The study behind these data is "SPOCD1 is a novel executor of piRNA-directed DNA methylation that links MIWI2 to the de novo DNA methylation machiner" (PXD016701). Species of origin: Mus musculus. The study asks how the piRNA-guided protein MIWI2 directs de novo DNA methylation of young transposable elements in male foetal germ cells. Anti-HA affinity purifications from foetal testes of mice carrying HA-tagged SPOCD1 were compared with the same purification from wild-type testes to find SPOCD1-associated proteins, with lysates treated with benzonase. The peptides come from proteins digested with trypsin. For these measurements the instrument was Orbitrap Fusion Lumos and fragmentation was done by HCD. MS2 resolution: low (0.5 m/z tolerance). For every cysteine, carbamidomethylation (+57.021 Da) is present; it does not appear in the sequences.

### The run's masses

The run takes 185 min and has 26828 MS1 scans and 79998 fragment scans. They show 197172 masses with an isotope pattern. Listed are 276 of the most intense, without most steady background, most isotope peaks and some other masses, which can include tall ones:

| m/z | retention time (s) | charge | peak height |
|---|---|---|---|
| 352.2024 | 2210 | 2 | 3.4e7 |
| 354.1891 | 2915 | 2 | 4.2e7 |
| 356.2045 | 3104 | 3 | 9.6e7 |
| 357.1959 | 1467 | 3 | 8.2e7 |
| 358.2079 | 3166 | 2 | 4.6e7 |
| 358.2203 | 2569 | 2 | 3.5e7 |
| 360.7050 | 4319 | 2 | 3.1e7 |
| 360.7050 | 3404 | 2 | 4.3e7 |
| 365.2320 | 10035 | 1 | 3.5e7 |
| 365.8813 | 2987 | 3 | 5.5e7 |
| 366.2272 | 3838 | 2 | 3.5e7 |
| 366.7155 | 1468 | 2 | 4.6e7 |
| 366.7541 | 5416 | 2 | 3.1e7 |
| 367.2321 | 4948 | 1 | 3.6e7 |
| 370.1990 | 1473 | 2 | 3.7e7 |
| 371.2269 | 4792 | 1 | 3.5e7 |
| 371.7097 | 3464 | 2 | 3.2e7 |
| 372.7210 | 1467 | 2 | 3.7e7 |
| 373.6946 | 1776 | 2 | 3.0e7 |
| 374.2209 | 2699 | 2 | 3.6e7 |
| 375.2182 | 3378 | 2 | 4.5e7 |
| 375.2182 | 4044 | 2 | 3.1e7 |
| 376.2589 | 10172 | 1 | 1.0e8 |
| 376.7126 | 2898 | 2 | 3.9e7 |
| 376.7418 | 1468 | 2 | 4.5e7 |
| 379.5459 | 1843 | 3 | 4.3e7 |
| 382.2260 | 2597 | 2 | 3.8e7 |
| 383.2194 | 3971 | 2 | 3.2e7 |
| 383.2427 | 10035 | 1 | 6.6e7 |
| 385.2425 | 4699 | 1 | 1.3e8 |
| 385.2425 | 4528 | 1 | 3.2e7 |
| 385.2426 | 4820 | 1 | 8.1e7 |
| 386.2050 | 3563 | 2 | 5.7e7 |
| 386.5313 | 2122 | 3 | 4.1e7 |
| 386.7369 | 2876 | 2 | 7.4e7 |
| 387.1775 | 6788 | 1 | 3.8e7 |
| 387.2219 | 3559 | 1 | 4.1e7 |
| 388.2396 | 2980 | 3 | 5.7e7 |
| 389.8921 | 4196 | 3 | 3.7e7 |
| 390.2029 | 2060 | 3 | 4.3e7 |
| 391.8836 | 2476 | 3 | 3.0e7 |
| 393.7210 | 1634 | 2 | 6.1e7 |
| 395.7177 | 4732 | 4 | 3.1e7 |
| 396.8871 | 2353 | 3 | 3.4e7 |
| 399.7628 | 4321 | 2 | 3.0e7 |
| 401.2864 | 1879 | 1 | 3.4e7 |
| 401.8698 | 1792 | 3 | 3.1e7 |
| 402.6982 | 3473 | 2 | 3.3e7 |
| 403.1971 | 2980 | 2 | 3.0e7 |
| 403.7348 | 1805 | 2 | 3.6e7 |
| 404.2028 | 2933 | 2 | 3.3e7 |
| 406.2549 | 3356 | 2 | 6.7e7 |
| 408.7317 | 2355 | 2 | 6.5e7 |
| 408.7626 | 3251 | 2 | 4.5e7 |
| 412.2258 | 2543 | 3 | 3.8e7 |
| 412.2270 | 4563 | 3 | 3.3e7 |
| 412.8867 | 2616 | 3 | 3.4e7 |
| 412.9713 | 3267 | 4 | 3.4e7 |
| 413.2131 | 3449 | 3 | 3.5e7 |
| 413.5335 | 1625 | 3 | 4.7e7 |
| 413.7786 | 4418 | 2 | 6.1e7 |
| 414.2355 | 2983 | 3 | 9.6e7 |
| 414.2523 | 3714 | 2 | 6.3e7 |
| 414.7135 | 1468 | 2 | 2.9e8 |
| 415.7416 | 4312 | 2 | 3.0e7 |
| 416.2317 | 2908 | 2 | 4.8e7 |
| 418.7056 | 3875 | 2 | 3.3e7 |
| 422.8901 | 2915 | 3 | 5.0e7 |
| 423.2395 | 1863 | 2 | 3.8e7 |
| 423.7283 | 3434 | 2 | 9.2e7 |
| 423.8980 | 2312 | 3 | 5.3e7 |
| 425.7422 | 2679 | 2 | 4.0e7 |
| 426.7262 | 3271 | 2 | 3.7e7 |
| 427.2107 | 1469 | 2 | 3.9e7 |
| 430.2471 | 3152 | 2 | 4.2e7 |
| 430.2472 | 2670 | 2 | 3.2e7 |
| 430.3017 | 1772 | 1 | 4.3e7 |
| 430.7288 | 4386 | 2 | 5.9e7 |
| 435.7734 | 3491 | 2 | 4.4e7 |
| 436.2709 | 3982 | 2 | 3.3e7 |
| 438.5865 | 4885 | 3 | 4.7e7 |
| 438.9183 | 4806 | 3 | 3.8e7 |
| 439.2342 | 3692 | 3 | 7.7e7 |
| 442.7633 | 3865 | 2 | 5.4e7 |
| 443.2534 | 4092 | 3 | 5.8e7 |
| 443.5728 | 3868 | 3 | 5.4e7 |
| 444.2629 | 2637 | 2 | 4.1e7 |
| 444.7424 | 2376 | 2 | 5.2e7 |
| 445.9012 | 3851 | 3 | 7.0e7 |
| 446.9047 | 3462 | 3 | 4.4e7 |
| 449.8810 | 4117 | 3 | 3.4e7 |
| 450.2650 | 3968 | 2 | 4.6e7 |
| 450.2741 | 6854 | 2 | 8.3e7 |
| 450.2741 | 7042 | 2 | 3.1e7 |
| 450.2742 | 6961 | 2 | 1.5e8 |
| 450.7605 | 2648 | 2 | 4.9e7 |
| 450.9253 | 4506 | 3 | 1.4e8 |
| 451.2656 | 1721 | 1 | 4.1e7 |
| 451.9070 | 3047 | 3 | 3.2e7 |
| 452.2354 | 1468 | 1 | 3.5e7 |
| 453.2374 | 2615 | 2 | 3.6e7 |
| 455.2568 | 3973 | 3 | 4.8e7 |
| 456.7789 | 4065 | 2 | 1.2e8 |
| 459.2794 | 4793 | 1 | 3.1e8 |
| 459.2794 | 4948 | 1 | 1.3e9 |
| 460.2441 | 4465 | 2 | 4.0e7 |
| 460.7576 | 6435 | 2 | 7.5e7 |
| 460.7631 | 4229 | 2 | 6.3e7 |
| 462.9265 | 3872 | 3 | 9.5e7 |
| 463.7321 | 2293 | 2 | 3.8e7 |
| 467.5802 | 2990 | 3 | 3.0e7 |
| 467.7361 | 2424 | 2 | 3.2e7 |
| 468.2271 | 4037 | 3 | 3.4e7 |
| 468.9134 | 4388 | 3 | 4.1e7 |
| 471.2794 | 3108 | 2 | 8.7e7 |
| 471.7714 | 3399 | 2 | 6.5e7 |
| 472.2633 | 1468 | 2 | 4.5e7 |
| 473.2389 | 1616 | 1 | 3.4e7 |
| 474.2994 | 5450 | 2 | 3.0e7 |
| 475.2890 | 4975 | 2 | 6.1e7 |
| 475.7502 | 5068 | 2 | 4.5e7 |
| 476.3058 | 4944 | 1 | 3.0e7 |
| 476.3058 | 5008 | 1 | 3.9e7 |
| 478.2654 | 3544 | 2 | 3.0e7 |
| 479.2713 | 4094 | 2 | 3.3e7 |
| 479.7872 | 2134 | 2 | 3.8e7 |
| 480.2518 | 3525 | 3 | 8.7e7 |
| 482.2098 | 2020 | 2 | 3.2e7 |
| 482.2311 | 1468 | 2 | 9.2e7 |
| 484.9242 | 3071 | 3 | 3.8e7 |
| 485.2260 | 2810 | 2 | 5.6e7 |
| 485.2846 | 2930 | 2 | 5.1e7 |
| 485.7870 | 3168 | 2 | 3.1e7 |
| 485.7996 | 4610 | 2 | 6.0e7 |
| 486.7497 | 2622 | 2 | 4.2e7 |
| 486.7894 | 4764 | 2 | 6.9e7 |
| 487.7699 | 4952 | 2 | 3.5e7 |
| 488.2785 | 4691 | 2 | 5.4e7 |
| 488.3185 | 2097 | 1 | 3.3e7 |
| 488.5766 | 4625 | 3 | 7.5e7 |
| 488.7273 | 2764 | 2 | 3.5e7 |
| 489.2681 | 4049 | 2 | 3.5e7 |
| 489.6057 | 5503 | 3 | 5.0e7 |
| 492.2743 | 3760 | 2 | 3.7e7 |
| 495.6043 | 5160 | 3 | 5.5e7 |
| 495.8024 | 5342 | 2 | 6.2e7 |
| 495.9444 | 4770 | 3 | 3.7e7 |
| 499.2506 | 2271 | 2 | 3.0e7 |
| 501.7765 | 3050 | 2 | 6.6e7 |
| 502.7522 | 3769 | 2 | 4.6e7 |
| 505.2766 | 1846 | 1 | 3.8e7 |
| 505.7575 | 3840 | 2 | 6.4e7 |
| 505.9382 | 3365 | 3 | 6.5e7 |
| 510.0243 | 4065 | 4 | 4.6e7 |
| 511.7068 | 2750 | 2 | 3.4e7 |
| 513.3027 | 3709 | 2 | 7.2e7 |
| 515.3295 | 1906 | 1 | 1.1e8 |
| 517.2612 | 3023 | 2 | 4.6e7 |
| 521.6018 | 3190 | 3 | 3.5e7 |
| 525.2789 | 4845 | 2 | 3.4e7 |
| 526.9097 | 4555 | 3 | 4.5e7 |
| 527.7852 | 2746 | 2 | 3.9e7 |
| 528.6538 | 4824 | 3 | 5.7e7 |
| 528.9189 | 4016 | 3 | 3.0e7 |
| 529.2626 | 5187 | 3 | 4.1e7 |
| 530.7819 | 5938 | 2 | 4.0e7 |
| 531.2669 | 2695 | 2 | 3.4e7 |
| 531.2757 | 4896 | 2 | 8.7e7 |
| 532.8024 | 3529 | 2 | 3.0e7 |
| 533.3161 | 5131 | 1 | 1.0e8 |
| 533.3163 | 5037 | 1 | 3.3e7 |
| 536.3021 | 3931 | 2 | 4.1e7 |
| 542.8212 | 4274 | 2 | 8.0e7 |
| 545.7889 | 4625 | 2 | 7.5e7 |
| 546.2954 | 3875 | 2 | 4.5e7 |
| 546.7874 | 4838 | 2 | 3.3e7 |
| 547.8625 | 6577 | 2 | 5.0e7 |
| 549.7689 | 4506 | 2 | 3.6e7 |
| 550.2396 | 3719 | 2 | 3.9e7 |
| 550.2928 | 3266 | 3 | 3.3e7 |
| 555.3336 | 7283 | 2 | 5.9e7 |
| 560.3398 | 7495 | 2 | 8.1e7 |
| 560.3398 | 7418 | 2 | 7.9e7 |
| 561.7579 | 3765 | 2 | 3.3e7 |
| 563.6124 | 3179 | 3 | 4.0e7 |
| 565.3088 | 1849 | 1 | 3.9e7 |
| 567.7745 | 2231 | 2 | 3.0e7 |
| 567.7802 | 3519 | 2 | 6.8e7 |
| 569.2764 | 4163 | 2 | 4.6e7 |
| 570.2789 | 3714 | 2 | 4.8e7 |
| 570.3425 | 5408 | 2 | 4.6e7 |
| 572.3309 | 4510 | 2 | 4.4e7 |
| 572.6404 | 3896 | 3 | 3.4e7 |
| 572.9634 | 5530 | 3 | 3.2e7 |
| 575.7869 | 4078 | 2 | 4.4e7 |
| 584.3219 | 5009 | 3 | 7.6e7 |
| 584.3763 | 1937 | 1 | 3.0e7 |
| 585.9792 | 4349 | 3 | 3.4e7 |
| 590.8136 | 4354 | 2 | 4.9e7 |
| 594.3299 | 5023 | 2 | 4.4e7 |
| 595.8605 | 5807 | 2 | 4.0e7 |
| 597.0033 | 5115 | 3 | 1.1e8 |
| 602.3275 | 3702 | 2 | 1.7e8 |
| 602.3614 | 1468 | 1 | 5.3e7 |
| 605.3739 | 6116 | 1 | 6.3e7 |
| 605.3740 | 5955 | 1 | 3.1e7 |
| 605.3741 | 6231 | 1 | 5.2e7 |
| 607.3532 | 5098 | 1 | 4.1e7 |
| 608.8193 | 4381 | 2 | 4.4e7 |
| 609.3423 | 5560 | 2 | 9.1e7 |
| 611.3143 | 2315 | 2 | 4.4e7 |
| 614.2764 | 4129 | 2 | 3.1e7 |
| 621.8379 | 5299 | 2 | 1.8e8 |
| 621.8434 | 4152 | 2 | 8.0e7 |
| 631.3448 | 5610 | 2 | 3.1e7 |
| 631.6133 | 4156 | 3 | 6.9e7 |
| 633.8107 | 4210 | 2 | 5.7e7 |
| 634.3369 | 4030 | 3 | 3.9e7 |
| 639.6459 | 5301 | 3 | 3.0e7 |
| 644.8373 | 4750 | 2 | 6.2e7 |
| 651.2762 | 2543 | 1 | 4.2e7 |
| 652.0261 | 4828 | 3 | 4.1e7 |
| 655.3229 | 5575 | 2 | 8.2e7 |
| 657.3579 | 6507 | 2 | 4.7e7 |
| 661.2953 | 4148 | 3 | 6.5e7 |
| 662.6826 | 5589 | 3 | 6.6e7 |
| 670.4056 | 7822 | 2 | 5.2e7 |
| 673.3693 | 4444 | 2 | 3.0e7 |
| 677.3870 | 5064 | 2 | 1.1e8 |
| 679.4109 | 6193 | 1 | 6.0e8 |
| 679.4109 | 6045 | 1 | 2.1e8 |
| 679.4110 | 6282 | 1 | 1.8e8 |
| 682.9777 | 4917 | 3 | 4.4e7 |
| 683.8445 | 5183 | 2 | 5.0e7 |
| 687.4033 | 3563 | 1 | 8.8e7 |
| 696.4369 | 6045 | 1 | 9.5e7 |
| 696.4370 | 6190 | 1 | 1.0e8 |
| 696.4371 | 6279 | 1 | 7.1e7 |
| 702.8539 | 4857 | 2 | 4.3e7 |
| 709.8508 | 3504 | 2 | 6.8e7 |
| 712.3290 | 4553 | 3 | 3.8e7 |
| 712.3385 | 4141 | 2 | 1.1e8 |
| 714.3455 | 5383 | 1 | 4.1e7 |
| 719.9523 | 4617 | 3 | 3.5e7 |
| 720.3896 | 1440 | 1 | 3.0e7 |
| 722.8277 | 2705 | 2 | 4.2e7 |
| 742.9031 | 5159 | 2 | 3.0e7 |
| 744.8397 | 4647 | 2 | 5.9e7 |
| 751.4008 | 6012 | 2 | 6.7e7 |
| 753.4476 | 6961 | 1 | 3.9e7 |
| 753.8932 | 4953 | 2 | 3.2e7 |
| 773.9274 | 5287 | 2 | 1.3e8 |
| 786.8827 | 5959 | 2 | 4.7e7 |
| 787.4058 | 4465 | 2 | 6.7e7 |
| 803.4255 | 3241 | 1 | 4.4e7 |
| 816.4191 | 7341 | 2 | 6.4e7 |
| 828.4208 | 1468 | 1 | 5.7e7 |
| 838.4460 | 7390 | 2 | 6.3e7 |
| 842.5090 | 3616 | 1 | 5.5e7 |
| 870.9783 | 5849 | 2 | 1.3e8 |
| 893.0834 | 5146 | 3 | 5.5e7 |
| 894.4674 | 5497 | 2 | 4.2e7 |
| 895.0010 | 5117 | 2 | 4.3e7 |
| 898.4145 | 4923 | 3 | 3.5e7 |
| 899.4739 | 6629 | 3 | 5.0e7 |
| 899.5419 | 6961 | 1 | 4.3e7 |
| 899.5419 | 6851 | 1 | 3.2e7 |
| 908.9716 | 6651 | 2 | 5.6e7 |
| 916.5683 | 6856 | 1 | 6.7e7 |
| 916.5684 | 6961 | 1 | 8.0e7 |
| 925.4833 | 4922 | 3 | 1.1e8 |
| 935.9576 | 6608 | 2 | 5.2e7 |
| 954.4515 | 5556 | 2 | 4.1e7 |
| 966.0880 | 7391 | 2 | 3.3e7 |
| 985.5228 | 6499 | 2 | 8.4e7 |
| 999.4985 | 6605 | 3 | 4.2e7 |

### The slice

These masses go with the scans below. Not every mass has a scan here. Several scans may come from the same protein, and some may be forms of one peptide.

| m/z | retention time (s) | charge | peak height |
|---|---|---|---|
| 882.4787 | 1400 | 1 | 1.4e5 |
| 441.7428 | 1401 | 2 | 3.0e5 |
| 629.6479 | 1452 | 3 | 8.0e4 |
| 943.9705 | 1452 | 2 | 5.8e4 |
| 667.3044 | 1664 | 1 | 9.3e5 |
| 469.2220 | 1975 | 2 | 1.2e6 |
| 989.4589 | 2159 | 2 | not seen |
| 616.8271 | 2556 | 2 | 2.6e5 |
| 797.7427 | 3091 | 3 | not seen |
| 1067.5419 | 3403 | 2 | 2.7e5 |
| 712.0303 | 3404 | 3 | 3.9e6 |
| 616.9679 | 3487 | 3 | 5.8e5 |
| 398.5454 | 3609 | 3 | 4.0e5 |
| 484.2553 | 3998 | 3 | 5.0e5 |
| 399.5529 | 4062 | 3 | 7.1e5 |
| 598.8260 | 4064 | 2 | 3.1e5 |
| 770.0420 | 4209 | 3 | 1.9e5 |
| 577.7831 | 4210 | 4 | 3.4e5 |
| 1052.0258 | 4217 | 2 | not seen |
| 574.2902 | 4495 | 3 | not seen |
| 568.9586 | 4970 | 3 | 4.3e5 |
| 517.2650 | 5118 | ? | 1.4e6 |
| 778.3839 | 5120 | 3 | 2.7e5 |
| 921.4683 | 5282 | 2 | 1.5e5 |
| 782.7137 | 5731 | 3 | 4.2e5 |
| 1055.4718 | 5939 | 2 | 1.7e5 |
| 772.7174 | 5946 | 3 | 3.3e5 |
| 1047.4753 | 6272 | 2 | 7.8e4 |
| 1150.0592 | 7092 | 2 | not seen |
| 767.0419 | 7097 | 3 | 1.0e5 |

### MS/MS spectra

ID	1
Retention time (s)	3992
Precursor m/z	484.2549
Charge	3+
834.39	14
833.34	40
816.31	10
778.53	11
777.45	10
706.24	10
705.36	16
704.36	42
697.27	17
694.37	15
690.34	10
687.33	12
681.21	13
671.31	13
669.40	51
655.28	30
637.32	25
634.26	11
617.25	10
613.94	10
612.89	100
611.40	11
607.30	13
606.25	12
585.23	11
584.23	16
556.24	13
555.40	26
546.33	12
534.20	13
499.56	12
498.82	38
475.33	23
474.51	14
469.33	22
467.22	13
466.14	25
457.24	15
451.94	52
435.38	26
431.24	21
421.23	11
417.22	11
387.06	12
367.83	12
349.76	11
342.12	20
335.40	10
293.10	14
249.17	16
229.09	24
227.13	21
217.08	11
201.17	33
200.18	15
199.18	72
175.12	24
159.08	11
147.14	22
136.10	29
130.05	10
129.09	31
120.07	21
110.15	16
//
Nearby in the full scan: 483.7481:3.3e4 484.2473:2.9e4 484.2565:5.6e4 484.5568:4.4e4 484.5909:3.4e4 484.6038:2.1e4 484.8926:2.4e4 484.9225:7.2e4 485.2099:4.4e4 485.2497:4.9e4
Peak assignments: 147.14 y1; 431.24 y3; 546.33 y4; 617.25 y5; 704.36 y6; 833.34 y7; 417.22 y7++; 498.82 y8++; 555.40 y9++; 612.89 y10++; 669.40 y11++; 227.13 b2; 342.12 b3; 129.09 y1-H2O; 199.18 a2; 136.10 Imm-Y; 705.36 y6 iso1
Peptide: LLDLYESADRQK
ID confidence: 0.99
Alternative assignments: -

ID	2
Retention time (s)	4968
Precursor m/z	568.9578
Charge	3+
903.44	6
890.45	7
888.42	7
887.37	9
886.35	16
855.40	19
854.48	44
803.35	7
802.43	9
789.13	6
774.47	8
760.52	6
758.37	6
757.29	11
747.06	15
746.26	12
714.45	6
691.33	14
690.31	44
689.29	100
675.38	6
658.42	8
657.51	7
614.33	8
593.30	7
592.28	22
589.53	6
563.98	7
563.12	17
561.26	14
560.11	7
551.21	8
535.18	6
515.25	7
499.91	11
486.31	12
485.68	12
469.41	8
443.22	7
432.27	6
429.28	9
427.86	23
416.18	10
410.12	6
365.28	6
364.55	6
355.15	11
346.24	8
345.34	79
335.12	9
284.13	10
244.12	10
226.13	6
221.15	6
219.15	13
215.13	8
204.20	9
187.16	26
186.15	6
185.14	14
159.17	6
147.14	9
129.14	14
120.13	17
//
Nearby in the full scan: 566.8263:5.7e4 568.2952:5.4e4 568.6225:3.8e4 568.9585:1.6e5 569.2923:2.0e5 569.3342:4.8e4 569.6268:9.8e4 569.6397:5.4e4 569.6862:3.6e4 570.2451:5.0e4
Peak assignments: 147.14 y1; 204.20 y2; 335.12 y3; 535.18 y5; 592.28 y6; 689.29 y7; 345.34 y7++; 802.43 y8; 589.53 y11++; 789.13 y15++; 244.12 b2; 675.38 b6; 774.47 b7; 903.44 b8; 129.14 y1-H2O; 187.16 y2-NH3; 226.13 b2-H2O; 658.42 b6-NH3; 757.29 b7-NH3; 499.91 b9-H2O++; 563.12 p-H2O+++; 120.13 Imm-F; 593.30 y6 iso1; 690.31 y7 iso1; 758.37 b7-NH3 iso1
Peptide: QDVGKFVELPGAEMGK
ID confidence: 0.99
Alternative assignments: -

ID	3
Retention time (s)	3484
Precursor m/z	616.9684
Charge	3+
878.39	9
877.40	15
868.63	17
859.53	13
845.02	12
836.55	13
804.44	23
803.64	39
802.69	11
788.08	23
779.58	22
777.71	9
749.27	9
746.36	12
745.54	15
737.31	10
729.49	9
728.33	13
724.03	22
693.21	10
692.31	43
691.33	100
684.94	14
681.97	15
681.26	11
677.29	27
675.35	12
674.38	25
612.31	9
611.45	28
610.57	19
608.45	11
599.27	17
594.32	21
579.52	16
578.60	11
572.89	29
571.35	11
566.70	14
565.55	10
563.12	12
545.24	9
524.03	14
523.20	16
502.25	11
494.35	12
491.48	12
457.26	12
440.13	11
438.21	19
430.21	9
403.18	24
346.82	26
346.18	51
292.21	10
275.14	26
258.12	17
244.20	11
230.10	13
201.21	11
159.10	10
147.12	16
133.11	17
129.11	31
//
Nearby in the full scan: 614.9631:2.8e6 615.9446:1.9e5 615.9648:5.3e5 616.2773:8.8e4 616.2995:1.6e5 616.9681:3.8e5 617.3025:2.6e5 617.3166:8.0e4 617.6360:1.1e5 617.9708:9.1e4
Peak assignments: 147.12 y1; 275.14 y2; 438.21 y3; 594.32 y5; 691.33 y6; 346.18 y6++; 804.44 y7; 724.03 y13++; 845.02 y15++; 403.18 b3; 502.25 b4; 523.20 b9++; 129.11 y1-H2O; 258.12 y2-NH3 or b2-NH3; 674.38 y12++ or y6-NH3; 788.08 y14++ or b14++; 692.31 y6 iso1
Peptide: CNQVNAKDDLPGVYQK
ID confidence: 0.99
Alternative assignments: -

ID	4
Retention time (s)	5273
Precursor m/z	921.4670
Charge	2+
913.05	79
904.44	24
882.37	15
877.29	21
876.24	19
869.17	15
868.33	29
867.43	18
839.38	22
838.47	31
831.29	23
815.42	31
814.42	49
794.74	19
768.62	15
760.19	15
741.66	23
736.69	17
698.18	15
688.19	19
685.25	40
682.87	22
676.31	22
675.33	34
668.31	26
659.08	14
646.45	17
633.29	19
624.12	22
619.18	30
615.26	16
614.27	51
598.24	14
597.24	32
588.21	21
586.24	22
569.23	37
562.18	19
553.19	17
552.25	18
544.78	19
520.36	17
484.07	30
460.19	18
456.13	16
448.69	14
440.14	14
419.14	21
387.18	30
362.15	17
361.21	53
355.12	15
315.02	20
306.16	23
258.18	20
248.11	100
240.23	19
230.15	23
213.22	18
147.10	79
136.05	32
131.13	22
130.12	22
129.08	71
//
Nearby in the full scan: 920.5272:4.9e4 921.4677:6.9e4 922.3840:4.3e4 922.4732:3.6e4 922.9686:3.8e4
Peak assignments: 147.10 y1; 248.11 y2; 361.21 y3; 460.19 y4; 588.21 y5; 675.33 y6; 838.47 y7; 258.18 b2; 387.18 b3; 614.27 b5; 685.25 b6; 814.42 b7; 129.08 y1-H2O; 484.07 b4-NH3; 597.24 b5-NH3; 668.31 b6-NH3; 586.24 a5; 230.15 a2 or y2-H2O; 136.05 Imm-Y; 362.15 y3 iso1; 598.24 b5-NH3 iso1; 615.26 b5 iso1; 815.42 b7 iso1
Peptide: KEENLAEW[+3.9949]YSQVITK
ID confidence: 0.90
Alternative assignments: -

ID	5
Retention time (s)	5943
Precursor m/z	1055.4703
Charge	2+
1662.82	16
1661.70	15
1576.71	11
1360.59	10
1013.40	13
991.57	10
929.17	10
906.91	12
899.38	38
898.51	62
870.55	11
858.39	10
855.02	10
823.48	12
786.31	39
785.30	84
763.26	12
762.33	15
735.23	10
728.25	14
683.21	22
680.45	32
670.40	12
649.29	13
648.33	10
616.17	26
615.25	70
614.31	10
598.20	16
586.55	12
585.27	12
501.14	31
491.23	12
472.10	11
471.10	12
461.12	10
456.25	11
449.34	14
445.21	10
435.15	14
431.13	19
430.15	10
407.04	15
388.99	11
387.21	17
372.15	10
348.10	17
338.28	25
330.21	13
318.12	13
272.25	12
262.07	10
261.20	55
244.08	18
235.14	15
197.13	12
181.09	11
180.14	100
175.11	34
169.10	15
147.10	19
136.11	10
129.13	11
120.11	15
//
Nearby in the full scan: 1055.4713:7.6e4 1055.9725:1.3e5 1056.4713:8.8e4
Peak assignments: 175.11 y1; 338.28 y2; 501.14 y3; 615.25 y4; 728.25 y5; 785.30 y6; 898.51 y7; 1013.40 y8; 680.45 y10++; 1661.70 y13; 261.20 b2; 348.10 b3; 449.34 b4; 598.20 y4-NH3; 330.21 b3-H2O; 431.13 b4-H2O; 136.11 Imm-Y; 616.17 y4 iso1; 786.31 y6 iso1; 899.38 y7 iso1; 1662.82 y13 iso1
Peptide: LM[+15.9949]STSNTWCDLGINYYR
ID confidence: 0.99
Alternative assignments: -

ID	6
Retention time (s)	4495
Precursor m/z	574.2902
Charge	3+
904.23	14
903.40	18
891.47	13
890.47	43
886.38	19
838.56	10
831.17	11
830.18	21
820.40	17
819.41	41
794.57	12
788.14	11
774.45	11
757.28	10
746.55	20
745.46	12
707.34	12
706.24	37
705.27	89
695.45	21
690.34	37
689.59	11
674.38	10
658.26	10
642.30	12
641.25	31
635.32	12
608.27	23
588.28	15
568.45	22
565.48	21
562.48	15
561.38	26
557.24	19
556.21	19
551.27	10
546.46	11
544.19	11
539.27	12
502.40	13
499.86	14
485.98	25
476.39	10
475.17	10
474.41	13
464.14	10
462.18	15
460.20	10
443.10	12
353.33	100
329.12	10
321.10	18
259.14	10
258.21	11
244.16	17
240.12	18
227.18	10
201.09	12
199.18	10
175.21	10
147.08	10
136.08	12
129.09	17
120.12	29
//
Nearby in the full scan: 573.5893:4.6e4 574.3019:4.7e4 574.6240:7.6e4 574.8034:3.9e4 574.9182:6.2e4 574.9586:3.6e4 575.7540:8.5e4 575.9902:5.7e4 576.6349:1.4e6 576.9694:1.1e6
Against scan 2, this peptide measures about 16.00 Da heavier. Recurring here: scan 2's b2, b7, b8 and y1. Shifted by that mass, divided by the ion's charge: that scan's y5 to 551.27, y6 to 608.27, y7 to 705.27, y7++ to 353.33.
Peak assignments: 147.08 y1; 551.27 y5; 608.27 y6; 705.27 y7; 353.33 y7++; 474.41 y9++; 690.34 y13++; 244.16 b2; 774.45 b7; 903.40 b8; 557.24 b10++; 129.09 y1-H2O; 462.18 y4-H2O; 658.26 b6-NH3; 788.14 b15++ or y15-H2O++; 568.45 p-H2O+++; 120.12 Imm-F; 706.24 y7 iso1
Peptide: QDVGKFVELPGAEM[+15.9949]GK
ID confidence: 0.99
Alternative assignments: -

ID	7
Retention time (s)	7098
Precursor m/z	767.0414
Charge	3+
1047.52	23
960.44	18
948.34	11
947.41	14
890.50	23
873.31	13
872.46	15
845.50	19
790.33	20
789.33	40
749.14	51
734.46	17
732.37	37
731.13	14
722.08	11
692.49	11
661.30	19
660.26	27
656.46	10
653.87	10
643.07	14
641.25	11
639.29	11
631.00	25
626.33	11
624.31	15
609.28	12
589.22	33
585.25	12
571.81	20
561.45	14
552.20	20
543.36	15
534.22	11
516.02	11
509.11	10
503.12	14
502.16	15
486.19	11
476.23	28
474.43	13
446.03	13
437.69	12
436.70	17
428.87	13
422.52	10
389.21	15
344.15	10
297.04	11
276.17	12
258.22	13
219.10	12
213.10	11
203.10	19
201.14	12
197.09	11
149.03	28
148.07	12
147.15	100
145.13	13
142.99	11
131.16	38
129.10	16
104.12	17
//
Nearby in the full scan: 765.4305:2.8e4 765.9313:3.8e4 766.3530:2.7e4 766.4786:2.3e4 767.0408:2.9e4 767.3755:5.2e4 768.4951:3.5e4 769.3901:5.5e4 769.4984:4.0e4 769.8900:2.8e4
Peak assignments: 147.15 y1; 276.17 y2; 389.21 y3; 502.16 y4; 732.37 y6; 845.50 y7; 960.44 y8; 1047.52 y9; 476.23 b4; 589.22 b5; 660.26 b6; 789.33 b7; 947.41 b9; 474.43 b9++; 561.45 b11++; 129.10 y1-H2O; 552.20 b11-H2O++; 890.50 b17-H2O++ or b8; 104.12 Imm-M; 790.33 b7 iso1; 948.34 b9 iso1
Peptide: [-17.0265]-QVQHLAETGSSMSDLTELLEK
ID confidence: 0.99
Alternative assignments: -

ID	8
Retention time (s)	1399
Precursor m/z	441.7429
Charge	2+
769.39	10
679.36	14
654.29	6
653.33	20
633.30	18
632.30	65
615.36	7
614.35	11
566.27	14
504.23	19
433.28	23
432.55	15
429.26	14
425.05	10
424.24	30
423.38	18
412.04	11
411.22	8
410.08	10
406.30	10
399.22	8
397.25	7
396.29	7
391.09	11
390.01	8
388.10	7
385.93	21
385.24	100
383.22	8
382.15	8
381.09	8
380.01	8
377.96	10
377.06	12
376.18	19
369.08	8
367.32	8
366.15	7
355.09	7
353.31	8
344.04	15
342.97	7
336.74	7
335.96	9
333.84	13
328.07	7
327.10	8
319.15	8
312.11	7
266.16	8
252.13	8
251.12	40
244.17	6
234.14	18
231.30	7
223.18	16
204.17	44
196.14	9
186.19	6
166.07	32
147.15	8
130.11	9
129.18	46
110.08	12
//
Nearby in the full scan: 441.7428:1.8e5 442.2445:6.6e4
Peak assignments: 147.15 y1; 204.17 y2; 319.15 y3; 504.23 y5; 632.30 y6; 769.39 y7; 385.24 y7++; 251.12 b2; 679.36 b6; 129.18 y1-H2O; 186.19 y2-H2O; 614.35 y6-H2O; 223.18 a2; 110.08 Imm-H; 633.30 y6 iso1
Peptide: IHKNADGK
ID confidence: 0.99
Alternative assignments: -

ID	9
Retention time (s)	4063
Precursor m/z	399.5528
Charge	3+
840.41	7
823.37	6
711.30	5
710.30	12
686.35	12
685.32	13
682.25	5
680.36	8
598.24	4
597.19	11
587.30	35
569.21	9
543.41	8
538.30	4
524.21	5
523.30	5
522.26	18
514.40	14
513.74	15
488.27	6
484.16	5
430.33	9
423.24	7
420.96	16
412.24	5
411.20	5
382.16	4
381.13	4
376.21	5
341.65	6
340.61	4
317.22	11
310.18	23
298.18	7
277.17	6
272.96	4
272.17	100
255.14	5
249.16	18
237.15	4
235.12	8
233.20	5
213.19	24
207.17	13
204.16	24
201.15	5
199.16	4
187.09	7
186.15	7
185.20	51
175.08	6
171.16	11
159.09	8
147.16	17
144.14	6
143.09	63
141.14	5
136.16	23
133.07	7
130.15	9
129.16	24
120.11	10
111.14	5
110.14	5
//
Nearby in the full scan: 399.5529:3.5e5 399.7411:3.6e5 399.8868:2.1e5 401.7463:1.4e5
Peak assignments: 147.16 y1; 204.16 y2; 317.22 y3; 159.09 y3++; 430.33 y4; 543.41 y5; 272.17 y5++; 680.36 y6; 840.41 y7; 420.96 y7++; 513.74 y9++; 171.16 b2; 129.16 y1-H2O; 143.09 a2; 110.14 Imm-H
Peptide: GLGECHLLLGK
ID confidence: 0.99
Alternative assignments: -

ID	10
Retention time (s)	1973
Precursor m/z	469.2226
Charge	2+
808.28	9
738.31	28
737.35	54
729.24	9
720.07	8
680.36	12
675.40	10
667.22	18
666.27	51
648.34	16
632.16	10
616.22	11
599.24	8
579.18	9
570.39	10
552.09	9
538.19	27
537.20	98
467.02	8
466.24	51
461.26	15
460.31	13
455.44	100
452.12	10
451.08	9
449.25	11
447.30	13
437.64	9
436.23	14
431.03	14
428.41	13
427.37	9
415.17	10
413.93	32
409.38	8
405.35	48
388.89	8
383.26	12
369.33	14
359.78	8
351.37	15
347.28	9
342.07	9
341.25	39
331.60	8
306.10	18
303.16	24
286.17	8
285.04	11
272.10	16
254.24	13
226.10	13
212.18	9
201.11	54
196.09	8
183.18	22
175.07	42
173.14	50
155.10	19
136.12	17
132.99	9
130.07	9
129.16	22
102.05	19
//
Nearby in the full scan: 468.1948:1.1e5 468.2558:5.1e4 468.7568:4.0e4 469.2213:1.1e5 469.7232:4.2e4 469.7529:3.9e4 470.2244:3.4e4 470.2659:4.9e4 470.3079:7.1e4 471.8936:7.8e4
Peak assignments: 175.07 y1; 303.16 y2; 466.24 y3; 537.20 y4; 666.27 y5; 737.35 y6; 369.33 y6++; 808.28 y7; 201.11 b2; 272.10 b3; 648.34 y5-H2O; 102.05 a1; 173.14 a2; 460.31 p-H2O++; 136.12 Imm-Y; 538.19 y4 iso1; 667.22 y5 iso1; 738.31 y6 iso1
Peptide: EAAEAYQR
ID confidence: 0.99
Alternative assignments: -

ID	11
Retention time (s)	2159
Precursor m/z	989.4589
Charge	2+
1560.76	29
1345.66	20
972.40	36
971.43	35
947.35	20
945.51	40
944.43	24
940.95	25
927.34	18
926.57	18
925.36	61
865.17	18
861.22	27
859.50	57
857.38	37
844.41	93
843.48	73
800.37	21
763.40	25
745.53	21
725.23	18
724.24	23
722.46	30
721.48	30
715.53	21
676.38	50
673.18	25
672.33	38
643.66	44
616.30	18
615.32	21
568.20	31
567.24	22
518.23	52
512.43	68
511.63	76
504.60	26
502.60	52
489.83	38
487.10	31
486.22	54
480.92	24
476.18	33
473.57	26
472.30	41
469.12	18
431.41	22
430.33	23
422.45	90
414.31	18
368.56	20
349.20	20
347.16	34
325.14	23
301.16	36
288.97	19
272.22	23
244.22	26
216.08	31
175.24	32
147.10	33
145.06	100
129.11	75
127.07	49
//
Peak assignments: 147.10 y1; 244.22 y2; 301.16 y3; 486.22 y5; 615.32 y6; 672.33 y7; 800.37 y9; 857.38 y10; 944.43 y11; 1345.66 y16; 1560.76 y18; 947.35 b10; 129.11 y1-H2O; 469.12 y5-NH3; 927.34 y11-NH3
Peptide: DSSKSQGSGLSSGGAGEGQGPK
ID confidence: 0.99
Alternative assignments: -

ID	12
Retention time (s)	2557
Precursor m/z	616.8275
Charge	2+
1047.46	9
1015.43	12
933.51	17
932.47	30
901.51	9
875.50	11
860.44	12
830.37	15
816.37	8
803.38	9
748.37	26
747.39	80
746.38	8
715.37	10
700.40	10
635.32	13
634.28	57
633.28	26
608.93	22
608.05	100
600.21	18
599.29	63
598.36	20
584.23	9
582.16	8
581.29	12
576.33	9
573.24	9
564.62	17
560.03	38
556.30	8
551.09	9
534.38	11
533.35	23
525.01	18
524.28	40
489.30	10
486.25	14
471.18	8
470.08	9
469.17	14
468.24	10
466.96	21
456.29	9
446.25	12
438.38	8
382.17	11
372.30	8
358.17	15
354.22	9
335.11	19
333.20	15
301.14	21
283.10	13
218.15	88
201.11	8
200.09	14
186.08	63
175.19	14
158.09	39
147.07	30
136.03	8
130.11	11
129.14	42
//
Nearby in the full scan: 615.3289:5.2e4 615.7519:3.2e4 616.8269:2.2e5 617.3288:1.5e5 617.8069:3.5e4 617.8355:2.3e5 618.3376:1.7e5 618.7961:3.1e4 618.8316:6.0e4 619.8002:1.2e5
Peak assignments: 147.07 y1; 218.15 y2; 333.20 y3; 446.25 y4; 533.35 y5; 634.28 y6; 747.39 y7; 875.50 y8; 438.38 y8++; 932.47 y9; 466.96 y9++; 1047.46 y10; 524.28 y10++; 560.03 y11++; 186.08 b2; 301.14 b3; 358.17 b4; 486.25 b5; 599.29 b6; 700.40 b7; 1015.43 b10; 129.14 y1-H2O; 200.09 y2-H2O; 283.10 b3-H2O; 468.24 b5-H2O; 469.17 b5-NH3; 581.29 b6-H2O; 158.09 a2; 608.05 p-H2O++; 534.38 y5 iso1; 600.21 b6 iso1; 635.32 y6 iso1; 748.37 y7 iso1; 933.51 y9 iso1
Peptide: NADGKITSLDAK
ID confidence: 0.99
Alternative assignments: -

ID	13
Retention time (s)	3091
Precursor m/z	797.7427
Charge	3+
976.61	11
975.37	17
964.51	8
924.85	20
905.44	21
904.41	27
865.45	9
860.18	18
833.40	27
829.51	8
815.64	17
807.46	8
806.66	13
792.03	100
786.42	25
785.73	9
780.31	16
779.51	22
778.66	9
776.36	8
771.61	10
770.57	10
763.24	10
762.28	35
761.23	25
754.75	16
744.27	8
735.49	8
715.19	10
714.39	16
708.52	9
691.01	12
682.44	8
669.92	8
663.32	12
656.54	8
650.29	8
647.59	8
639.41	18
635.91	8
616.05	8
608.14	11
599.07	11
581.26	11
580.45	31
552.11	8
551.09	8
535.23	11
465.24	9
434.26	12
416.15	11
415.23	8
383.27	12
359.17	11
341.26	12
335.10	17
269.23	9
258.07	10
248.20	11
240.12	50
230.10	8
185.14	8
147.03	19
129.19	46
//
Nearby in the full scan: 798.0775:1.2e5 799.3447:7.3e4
Peak assignments: 147.03 y1; 248.20 y2; 335.10 y3; 434.26 y4; 535.23 y5; 663.32 y6; 762.28 y7; 833.40 y8; 904.41 y9; 975.37 y10; 580.45 y12++; 714.39 y15++; 778.66 y16++; 860.18 y17++; 924.85 y18++; 258.07 b2; 359.17 b3; 416.15 b4; 964.51 b8; 815.64 b16++; 240.12 b2-H2O; 792.03 p-H2O+++; 763.24 y7 iso1
Peptide: EKTGQEYKPGNPSAAAVQTVSTK
ID confidence: 0.99
Alternative assignments: -

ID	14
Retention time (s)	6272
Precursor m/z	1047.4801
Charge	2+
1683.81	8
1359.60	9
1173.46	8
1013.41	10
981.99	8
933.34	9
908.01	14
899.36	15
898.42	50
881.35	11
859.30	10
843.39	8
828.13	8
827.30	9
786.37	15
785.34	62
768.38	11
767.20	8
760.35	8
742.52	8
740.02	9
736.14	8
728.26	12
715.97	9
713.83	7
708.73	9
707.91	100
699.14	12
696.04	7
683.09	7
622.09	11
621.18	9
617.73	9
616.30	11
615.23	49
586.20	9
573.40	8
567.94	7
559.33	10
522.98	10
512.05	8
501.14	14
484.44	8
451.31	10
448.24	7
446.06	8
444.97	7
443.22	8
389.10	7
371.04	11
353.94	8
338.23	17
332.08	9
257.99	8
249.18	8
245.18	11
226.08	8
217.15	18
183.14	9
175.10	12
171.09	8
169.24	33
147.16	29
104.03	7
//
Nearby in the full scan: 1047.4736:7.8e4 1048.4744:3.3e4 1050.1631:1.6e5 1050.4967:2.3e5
Relative to scan 5, the neutral mass is about 15.98 Da lighter. The peaks in common include that scan's y1, y2, y3, y4, y5, y6, y7 and y8. Moved by the same mass: that scan's b2 to 245.18, b3 to 332.08.
Peak assignments: 175.10 y1; 338.23 y2; 501.14 y3; 615.23 y4; 728.26 y5; 785.34 y6; 898.42 y7; 1013.41 y8; 1173.46 y9; 1359.60 y10; 245.18 b2; 332.08 b3; 767.20 y6-H2O; 768.38 y6-NH3; 881.35 y7-NH3; 981.99 y16-H2O++; 217.15 a2; 104.03 Imm-M; 786.37 y6 iso1; 899.36 y7 iso1
Peptide: LMSTSNTWCDLGINYYR
ID confidence: 0.90
Alternative assignments: -

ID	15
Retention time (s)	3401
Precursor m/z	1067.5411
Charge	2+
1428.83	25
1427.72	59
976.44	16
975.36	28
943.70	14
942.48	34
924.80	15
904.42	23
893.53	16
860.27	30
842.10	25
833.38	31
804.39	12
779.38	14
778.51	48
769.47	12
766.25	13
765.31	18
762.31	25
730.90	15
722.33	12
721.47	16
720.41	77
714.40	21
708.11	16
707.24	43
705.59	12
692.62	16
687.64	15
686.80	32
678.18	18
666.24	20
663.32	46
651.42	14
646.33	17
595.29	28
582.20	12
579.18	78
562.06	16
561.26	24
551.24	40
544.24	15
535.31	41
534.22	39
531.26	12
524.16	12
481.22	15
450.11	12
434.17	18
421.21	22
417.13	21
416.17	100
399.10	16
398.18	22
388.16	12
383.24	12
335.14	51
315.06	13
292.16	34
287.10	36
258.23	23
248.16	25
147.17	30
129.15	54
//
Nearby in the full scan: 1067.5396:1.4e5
Relative to scan 13, the neutral mass is about 257.14 Da lighter. The peaks in common include that scan's y5, y6, y7, y8, y9, y15++, y16++ and y17++. Shifted by that mass, divided by the ion's charge: that scan's b8 to 707.24 (b6 here), b16++ to 686.80 (b14++ here).
Peak assignments: 147.17 y1; 248.16 y2; 335.14 y3; 434.17 y4; 535.31 y5; 663.32 y6; 762.31 y7; 833.38 y8; 904.42 y9; 1427.72 y15; 714.40 y15++; 778.51 y16++; 860.27 y17++; 287.10 b3; 416.17 b4; 579.18 b5; 707.24 b6; 804.39 b7; 651.42 b13++; 686.80 b14++; 129.15 y1-H2O; 646.33 y6-NH3; 398.18 b4-H2O; 561.26 b5-H2O; 388.16 a4; 551.24 a5; 975.36 b9 or y10; 417.13 b4 iso1; 708.11 b6 iso1; 1428.83 y15 iso1
Peptide: TGQEYKPGNPSAAAVQTVSTK
ID confidence: 0.99
Alternative assignments: -

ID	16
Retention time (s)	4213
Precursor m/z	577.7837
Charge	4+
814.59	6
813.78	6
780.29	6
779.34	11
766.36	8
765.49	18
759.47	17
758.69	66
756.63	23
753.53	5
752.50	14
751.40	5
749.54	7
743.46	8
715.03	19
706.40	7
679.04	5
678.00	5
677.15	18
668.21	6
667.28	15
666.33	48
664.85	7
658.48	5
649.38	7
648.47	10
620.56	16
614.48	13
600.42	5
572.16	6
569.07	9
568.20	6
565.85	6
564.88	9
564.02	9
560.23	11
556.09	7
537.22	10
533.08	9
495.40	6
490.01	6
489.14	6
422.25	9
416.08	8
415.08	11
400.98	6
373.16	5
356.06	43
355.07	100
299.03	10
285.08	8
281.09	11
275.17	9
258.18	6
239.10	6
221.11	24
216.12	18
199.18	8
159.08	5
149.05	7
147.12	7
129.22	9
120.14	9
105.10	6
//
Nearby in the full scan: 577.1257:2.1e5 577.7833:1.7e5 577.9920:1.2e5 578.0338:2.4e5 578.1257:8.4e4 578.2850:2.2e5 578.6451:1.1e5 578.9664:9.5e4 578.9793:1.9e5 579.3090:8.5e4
Peak assignments: 147.12 y1; 275.17 y2; 422.25 y3; 537.22 y4; 666.33 y5; 779.34 y6; 159.08 b2; 614.48 b11++; 715.03 b13++; 765.49 b14++; 120.14 Imm-F; 667.28 y5 iso1; 780.29 y6 iso1
Peptide: ASEDLKTHM[+15.9949]VVSNTLEDFQK
ID confidence: 0.99
Alternative assignments: -

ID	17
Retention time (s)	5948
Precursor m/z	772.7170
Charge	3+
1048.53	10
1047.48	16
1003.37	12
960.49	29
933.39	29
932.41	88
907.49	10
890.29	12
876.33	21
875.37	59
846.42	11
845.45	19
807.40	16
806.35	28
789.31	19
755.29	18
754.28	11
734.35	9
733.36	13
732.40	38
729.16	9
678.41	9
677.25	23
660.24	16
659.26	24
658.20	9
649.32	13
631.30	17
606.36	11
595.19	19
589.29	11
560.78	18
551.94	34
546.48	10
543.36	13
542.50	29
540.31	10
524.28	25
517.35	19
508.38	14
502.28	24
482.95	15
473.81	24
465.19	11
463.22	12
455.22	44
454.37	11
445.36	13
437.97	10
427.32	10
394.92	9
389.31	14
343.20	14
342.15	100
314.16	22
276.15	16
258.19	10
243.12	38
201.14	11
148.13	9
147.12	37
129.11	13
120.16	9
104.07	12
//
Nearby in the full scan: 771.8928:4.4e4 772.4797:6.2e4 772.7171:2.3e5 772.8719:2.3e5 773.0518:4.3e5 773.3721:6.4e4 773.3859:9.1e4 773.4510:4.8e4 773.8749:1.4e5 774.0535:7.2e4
Compared with scan 7, this peptide measures about 17.03 Da heavier. Shared peaks include that scan's y1, y2, y3, y4, y6, y7, y8 and y9. Moved by the same mass, divided by the ion's charge: that scan's b5 to 606.36, b7 to 806.35, b9++ to 482.95.
Peak assignments: 147.12 y1; 276.15 y2; 389.31 y3; 502.28 y4; 631.30 y5; 732.40 y6; 845.45 y7; 960.49 y8; 1047.48 y9; 524.28 y9++; 606.36 b5; 806.35 b7; 907.49 b8; 454.37 b8++; 482.95 b9++; 129.11 y1-H2O; 589.29 b5-NH3; 789.31 b7-NH3; 517.35 b10-H2O++; 560.78 b11-H2O++; 465.19 a4; 649.32 a6; 677.25 b6 or y12++; 104.07 Imm-M; 733.36 y6 iso1; 807.40 b7 iso1; 846.42 y7 iso1; 1048.53 y9 iso1
Peptide: QVQHLAETGSSMSDLTELLEK
ID confidence: 0.99
Alternative assignments: -

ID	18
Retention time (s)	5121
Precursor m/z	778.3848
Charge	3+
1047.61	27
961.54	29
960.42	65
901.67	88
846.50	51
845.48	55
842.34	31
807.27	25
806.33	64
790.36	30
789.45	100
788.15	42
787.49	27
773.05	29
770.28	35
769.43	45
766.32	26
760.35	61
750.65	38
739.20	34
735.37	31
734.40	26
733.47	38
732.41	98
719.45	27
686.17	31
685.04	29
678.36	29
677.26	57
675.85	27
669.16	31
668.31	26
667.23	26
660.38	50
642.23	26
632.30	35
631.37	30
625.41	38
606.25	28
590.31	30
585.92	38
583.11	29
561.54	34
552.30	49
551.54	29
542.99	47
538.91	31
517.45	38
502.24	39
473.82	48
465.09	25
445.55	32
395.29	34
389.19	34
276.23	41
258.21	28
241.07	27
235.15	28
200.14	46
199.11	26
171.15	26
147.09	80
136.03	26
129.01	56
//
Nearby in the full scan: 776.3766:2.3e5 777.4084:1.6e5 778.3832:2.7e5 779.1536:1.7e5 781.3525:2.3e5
Peak assignments: 147.09 y1; 276.23 y2; 389.19 y3; 502.24 y4; 631.37 y5; 732.41 y6; 845.48 y7; 960.42 y8; 1047.61 y9; 685.04 y12++; 606.25 b5; 677.26 b6; 806.33 b7; 129.01 y1-H2O; 675.85 y12-H2O++; 200.14 a2; 735.37 y20+++ or b14-H2O++; 678.36 b6 iso1; 733.47 y6 iso1; 807.27 b7 iso1; 961.54 y8 iso1
Peptide: QVQHLAETGSSM[+15.9949]SDLTELLEK via the M+1 peak
ID confidence: 0.99
Alternative assignments: -

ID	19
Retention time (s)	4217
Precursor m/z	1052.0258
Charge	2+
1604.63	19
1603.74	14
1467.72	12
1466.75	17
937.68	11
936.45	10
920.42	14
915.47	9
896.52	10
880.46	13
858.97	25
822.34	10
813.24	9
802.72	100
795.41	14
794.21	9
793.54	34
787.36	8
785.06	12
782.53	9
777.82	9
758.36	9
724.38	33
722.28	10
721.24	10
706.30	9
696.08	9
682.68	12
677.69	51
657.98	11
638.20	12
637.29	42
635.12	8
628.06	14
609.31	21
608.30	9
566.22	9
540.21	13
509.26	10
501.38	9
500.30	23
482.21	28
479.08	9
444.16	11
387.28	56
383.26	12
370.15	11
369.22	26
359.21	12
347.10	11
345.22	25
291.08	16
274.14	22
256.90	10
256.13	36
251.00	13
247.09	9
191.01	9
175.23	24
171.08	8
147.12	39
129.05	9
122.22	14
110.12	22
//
Peak assignments: 175.23 y1; 345.22 y3; 444.16 y4; 822.34 y7; 936.45 y8; 1466.75 y13; 1603.74 y14; 802.72 y14++; 858.97 y15++; 387.28 b4; 500.30 b5; 637.29 b6; 724.38 b7; 795.41 b8; 793.54 y14-H2O++; 369.22 b4-H2O; 482.21 b5-H2O; 706.30 b7-H2O; 359.21 a4; 609.31 a6; 896.52 a9; 256.13 b3-H2O or y2-H2O; 274.14 b3 or y2; 915.47 y16++ or b17++; 110.12 Imm-H; 501.38 b5 iso1; 638.20 b6 iso1; 1467.72 y13 iso1
Peptide: ATTLLHSAEDQNTYNVAVR
ID confidence: 0.98
Alternative assignments: -

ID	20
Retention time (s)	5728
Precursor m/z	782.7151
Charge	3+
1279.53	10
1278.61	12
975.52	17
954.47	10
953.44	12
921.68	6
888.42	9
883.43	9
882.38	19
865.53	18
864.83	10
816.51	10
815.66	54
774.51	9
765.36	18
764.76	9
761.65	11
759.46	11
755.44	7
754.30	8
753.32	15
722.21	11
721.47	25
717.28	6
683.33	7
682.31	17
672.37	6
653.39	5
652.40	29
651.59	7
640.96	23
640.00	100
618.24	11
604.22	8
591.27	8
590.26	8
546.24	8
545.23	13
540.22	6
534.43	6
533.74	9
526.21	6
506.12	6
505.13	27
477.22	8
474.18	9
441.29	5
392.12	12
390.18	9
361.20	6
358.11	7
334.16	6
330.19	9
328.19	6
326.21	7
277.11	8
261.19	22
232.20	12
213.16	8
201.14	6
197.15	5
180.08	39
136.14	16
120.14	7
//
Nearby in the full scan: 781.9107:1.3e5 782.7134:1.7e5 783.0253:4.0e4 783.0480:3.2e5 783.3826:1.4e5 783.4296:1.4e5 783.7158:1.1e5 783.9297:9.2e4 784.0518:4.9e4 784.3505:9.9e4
Peak assignments: 232.20 y2; 361.20 y3; 474.18 y4; 545.23 y5; 682.31 y6; 753.32 y7; 882.38 y8; 953.44 y9; 533.74 y10++; 1278.61 y12; 640.00 y12++; 721.47 y13++; 765.36 y14++; 815.66 y15++; 864.83 y16++; 921.68 y17++; 261.19 b2; 390.18 b3; 505.13 b4; 618.24 b5; 717.28 b6; 590.26 a5; 136.14 Imm-Y; 506.12 b4 iso1; 683.33 y6 iso1; 754.30 y7 iso1; 883.43 y8 iso1; 954.47 y9 iso1; 1279.53 y12 iso1
Peptide: IM[+15.9949]EDLVTSYPDLAEAHALEGR
ID confidence: 0.99
Alternative assignments: -

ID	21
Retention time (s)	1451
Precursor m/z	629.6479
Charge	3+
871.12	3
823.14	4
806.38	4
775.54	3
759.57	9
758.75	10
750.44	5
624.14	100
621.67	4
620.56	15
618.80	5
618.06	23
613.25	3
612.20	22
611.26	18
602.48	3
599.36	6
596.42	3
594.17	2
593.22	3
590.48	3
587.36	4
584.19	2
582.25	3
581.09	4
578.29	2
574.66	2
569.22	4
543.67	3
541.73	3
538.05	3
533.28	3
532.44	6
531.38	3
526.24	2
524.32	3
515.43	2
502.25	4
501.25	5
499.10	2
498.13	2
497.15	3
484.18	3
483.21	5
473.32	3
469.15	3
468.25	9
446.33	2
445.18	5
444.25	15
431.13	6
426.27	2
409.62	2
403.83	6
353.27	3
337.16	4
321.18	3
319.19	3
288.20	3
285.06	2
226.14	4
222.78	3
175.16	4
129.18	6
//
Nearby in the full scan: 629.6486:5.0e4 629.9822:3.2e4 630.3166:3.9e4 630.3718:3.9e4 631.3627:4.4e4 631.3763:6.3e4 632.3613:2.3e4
Peak assignments: 321.18 y3; 806.38 y8; 758.75 y14++; 468.25 b4; 596.42 b5; 469.15 b4 iso1
Peptide: QNKPQKQNDGQGKDSSK
ID confidence: 0.99
Alternative assignments: -

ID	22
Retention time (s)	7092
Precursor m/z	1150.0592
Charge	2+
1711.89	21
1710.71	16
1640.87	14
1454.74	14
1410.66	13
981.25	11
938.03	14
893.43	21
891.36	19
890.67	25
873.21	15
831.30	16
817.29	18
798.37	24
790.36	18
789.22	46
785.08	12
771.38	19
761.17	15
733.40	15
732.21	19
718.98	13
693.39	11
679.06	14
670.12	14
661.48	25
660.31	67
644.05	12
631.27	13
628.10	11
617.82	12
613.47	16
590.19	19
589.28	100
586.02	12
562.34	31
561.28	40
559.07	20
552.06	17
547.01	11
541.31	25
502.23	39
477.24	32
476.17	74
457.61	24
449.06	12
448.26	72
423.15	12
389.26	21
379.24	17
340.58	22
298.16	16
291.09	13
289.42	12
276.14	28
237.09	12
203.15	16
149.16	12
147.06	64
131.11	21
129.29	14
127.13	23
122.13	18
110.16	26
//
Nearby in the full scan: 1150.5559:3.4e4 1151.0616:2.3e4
Same neutral mass as scan 7, in a different charge state and at about the same time. Shared peaks include that scan's b4, b5, b6, b7, y1, y2, y3 and y4.
Peak assignments: 147.06 y1; 276.14 y2; 389.26 y3; 502.23 y4; 631.27 y5; 1710.71 y16; 476.17 b4; 589.28 b5; 660.31 b6; 789.22 b7; 771.38 b7-H2O; 448.26 a4; 561.28 a5 or b11++; 110.16 Imm-H; 477.24 b4 iso1; 590.19 b5 iso1; 661.48 b6 iso1; 790.36 b7 iso1; 1711.89 y16 iso1
Peptide: [-17.0265]-QVQHLAETGSSMSDLTELLEK
ID confidence: 0.99
Alternative assignments: -

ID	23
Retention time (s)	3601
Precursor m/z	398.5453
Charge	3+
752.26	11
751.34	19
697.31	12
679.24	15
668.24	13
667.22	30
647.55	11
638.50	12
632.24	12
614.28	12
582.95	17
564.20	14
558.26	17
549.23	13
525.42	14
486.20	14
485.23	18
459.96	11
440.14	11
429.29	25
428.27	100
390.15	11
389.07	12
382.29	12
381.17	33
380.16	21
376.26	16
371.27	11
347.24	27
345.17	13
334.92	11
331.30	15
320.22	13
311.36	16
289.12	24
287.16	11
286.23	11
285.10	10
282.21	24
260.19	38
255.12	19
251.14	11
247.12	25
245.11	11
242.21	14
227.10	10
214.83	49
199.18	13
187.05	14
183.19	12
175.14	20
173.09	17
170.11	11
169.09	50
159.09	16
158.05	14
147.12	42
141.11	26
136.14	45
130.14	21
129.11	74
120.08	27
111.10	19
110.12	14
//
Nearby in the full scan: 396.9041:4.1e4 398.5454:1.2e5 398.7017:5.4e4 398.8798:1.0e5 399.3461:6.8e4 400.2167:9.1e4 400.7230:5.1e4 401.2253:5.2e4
Peak assignments: 147.12 y1; 260.19 y2; 331.30 y3; 428.27 y4; 214.83 y4++; 667.22 b5; 129.11 y1-H2O; 242.21 y2-H2O or b2-H2O; 136.14 Imm-Y; 429.29 y4 iso1; 668.24 b5 iso1
Peptide: MKEDYVPALK
ID confidence: 0.95
Alternative assignments: -

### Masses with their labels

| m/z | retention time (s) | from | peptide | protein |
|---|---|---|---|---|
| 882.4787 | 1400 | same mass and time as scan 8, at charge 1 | IHKNADGK | Eprs1 |
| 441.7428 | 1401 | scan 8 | IHKNADGK | Eprs1 |
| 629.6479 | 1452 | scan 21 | QNKPQKQNDGQGKDSSK | Eprs1 |
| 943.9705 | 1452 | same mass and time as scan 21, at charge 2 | QNKPQKQNDGQGKDSSK | Eprs1 |
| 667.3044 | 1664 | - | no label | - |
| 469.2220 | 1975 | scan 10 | EAAEAYQR | Skic3 |
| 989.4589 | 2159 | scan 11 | DSSKSQGSGLSSGGAGEGQGPK | Eprs1 |
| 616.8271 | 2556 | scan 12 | NADGKITSLDAK | Eprs1 |
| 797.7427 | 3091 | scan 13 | EKTGQEYKPGNPSAAAVQTVSTK | Eprs1 |
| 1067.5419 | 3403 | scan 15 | TGQEYKPGNPSAAAVQTVSTK | Eprs1 |
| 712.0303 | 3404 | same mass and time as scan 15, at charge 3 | TGQEYKPGNPSAAAVQTVSTK | Eprs1 |
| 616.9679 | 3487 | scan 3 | CNQVNAKDDLPGVYQK | Skic3 |
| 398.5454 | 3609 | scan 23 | MKEDYVPALK | Skic3 |
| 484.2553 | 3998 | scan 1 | LLDLYESADRQK | Skic3 |
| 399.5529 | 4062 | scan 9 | GLGECHLLLGK | Skic3 |
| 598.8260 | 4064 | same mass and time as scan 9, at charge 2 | GLGECHLLLGK | Skic3 |
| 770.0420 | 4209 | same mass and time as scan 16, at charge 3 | ASEDLKTHM[+15.9949]VVSNTLEDFQK | Eprs1 |
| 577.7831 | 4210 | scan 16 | ASEDLKTHM[+15.9949]VVSNTLEDFQK | Eprs1 |
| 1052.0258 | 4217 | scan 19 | ATTLLHSAEDQNTYNVAVR | Skic3 |
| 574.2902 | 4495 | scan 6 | QDVGKFVELPGAEM[+15.9949]GK | Eprs1 |
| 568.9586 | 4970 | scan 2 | QDVGKFVELPGAEMGK | Eprs1 |
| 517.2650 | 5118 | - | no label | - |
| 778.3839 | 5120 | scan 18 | QVQHLAETGSSM[+15.9949]SDLTELLEK via the M+1 peak | Skic3 |
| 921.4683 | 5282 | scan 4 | KEENLAEW[+3.9949]YSQVITK | Eprs1 |
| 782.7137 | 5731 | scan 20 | IM[+15.9949]EDLVTSYPDLAEAHALEGR | Skic3 |
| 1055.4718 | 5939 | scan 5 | LM[+15.9949]STSNTWCDLGINYYR | Skic3 |
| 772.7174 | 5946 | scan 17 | QVQHLAETGSSMSDLTELLEK | Skic3 |
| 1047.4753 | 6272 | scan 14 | LMSTSNTWCDLGINYYR | Skic3 |
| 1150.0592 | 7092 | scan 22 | [-17.0265]-QVQHLAETGSSMSDLTELLEK | Skic3 |
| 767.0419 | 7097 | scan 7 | [-17.0265]-QVQHLAETGSSMSDLTELLEK | Skic3 |

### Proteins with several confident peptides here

- Scans 1, 3, 5, 7, 9, 10, 14, 17, 18, 19, 20, 22 and 23: 9 peptides of Superkiller complex protein 3 (Skic3, F8VPK0). These scans cover residues 87-114, 408-428, 661-681, 772-809 and 998-1024 of its 1563 residues.
- Scans 2, 4, 6, 8, 11, 12, 13, 15, 16 and 21: 9 peptides of Bifunctional glutamate/proline--tRNA ligase (Eprs1, Q8CGC7). These scans cover residues 182-197, 579-593, 793-815, 975-1009, 1020-1034 and 1416-1435 of its 1512 residues.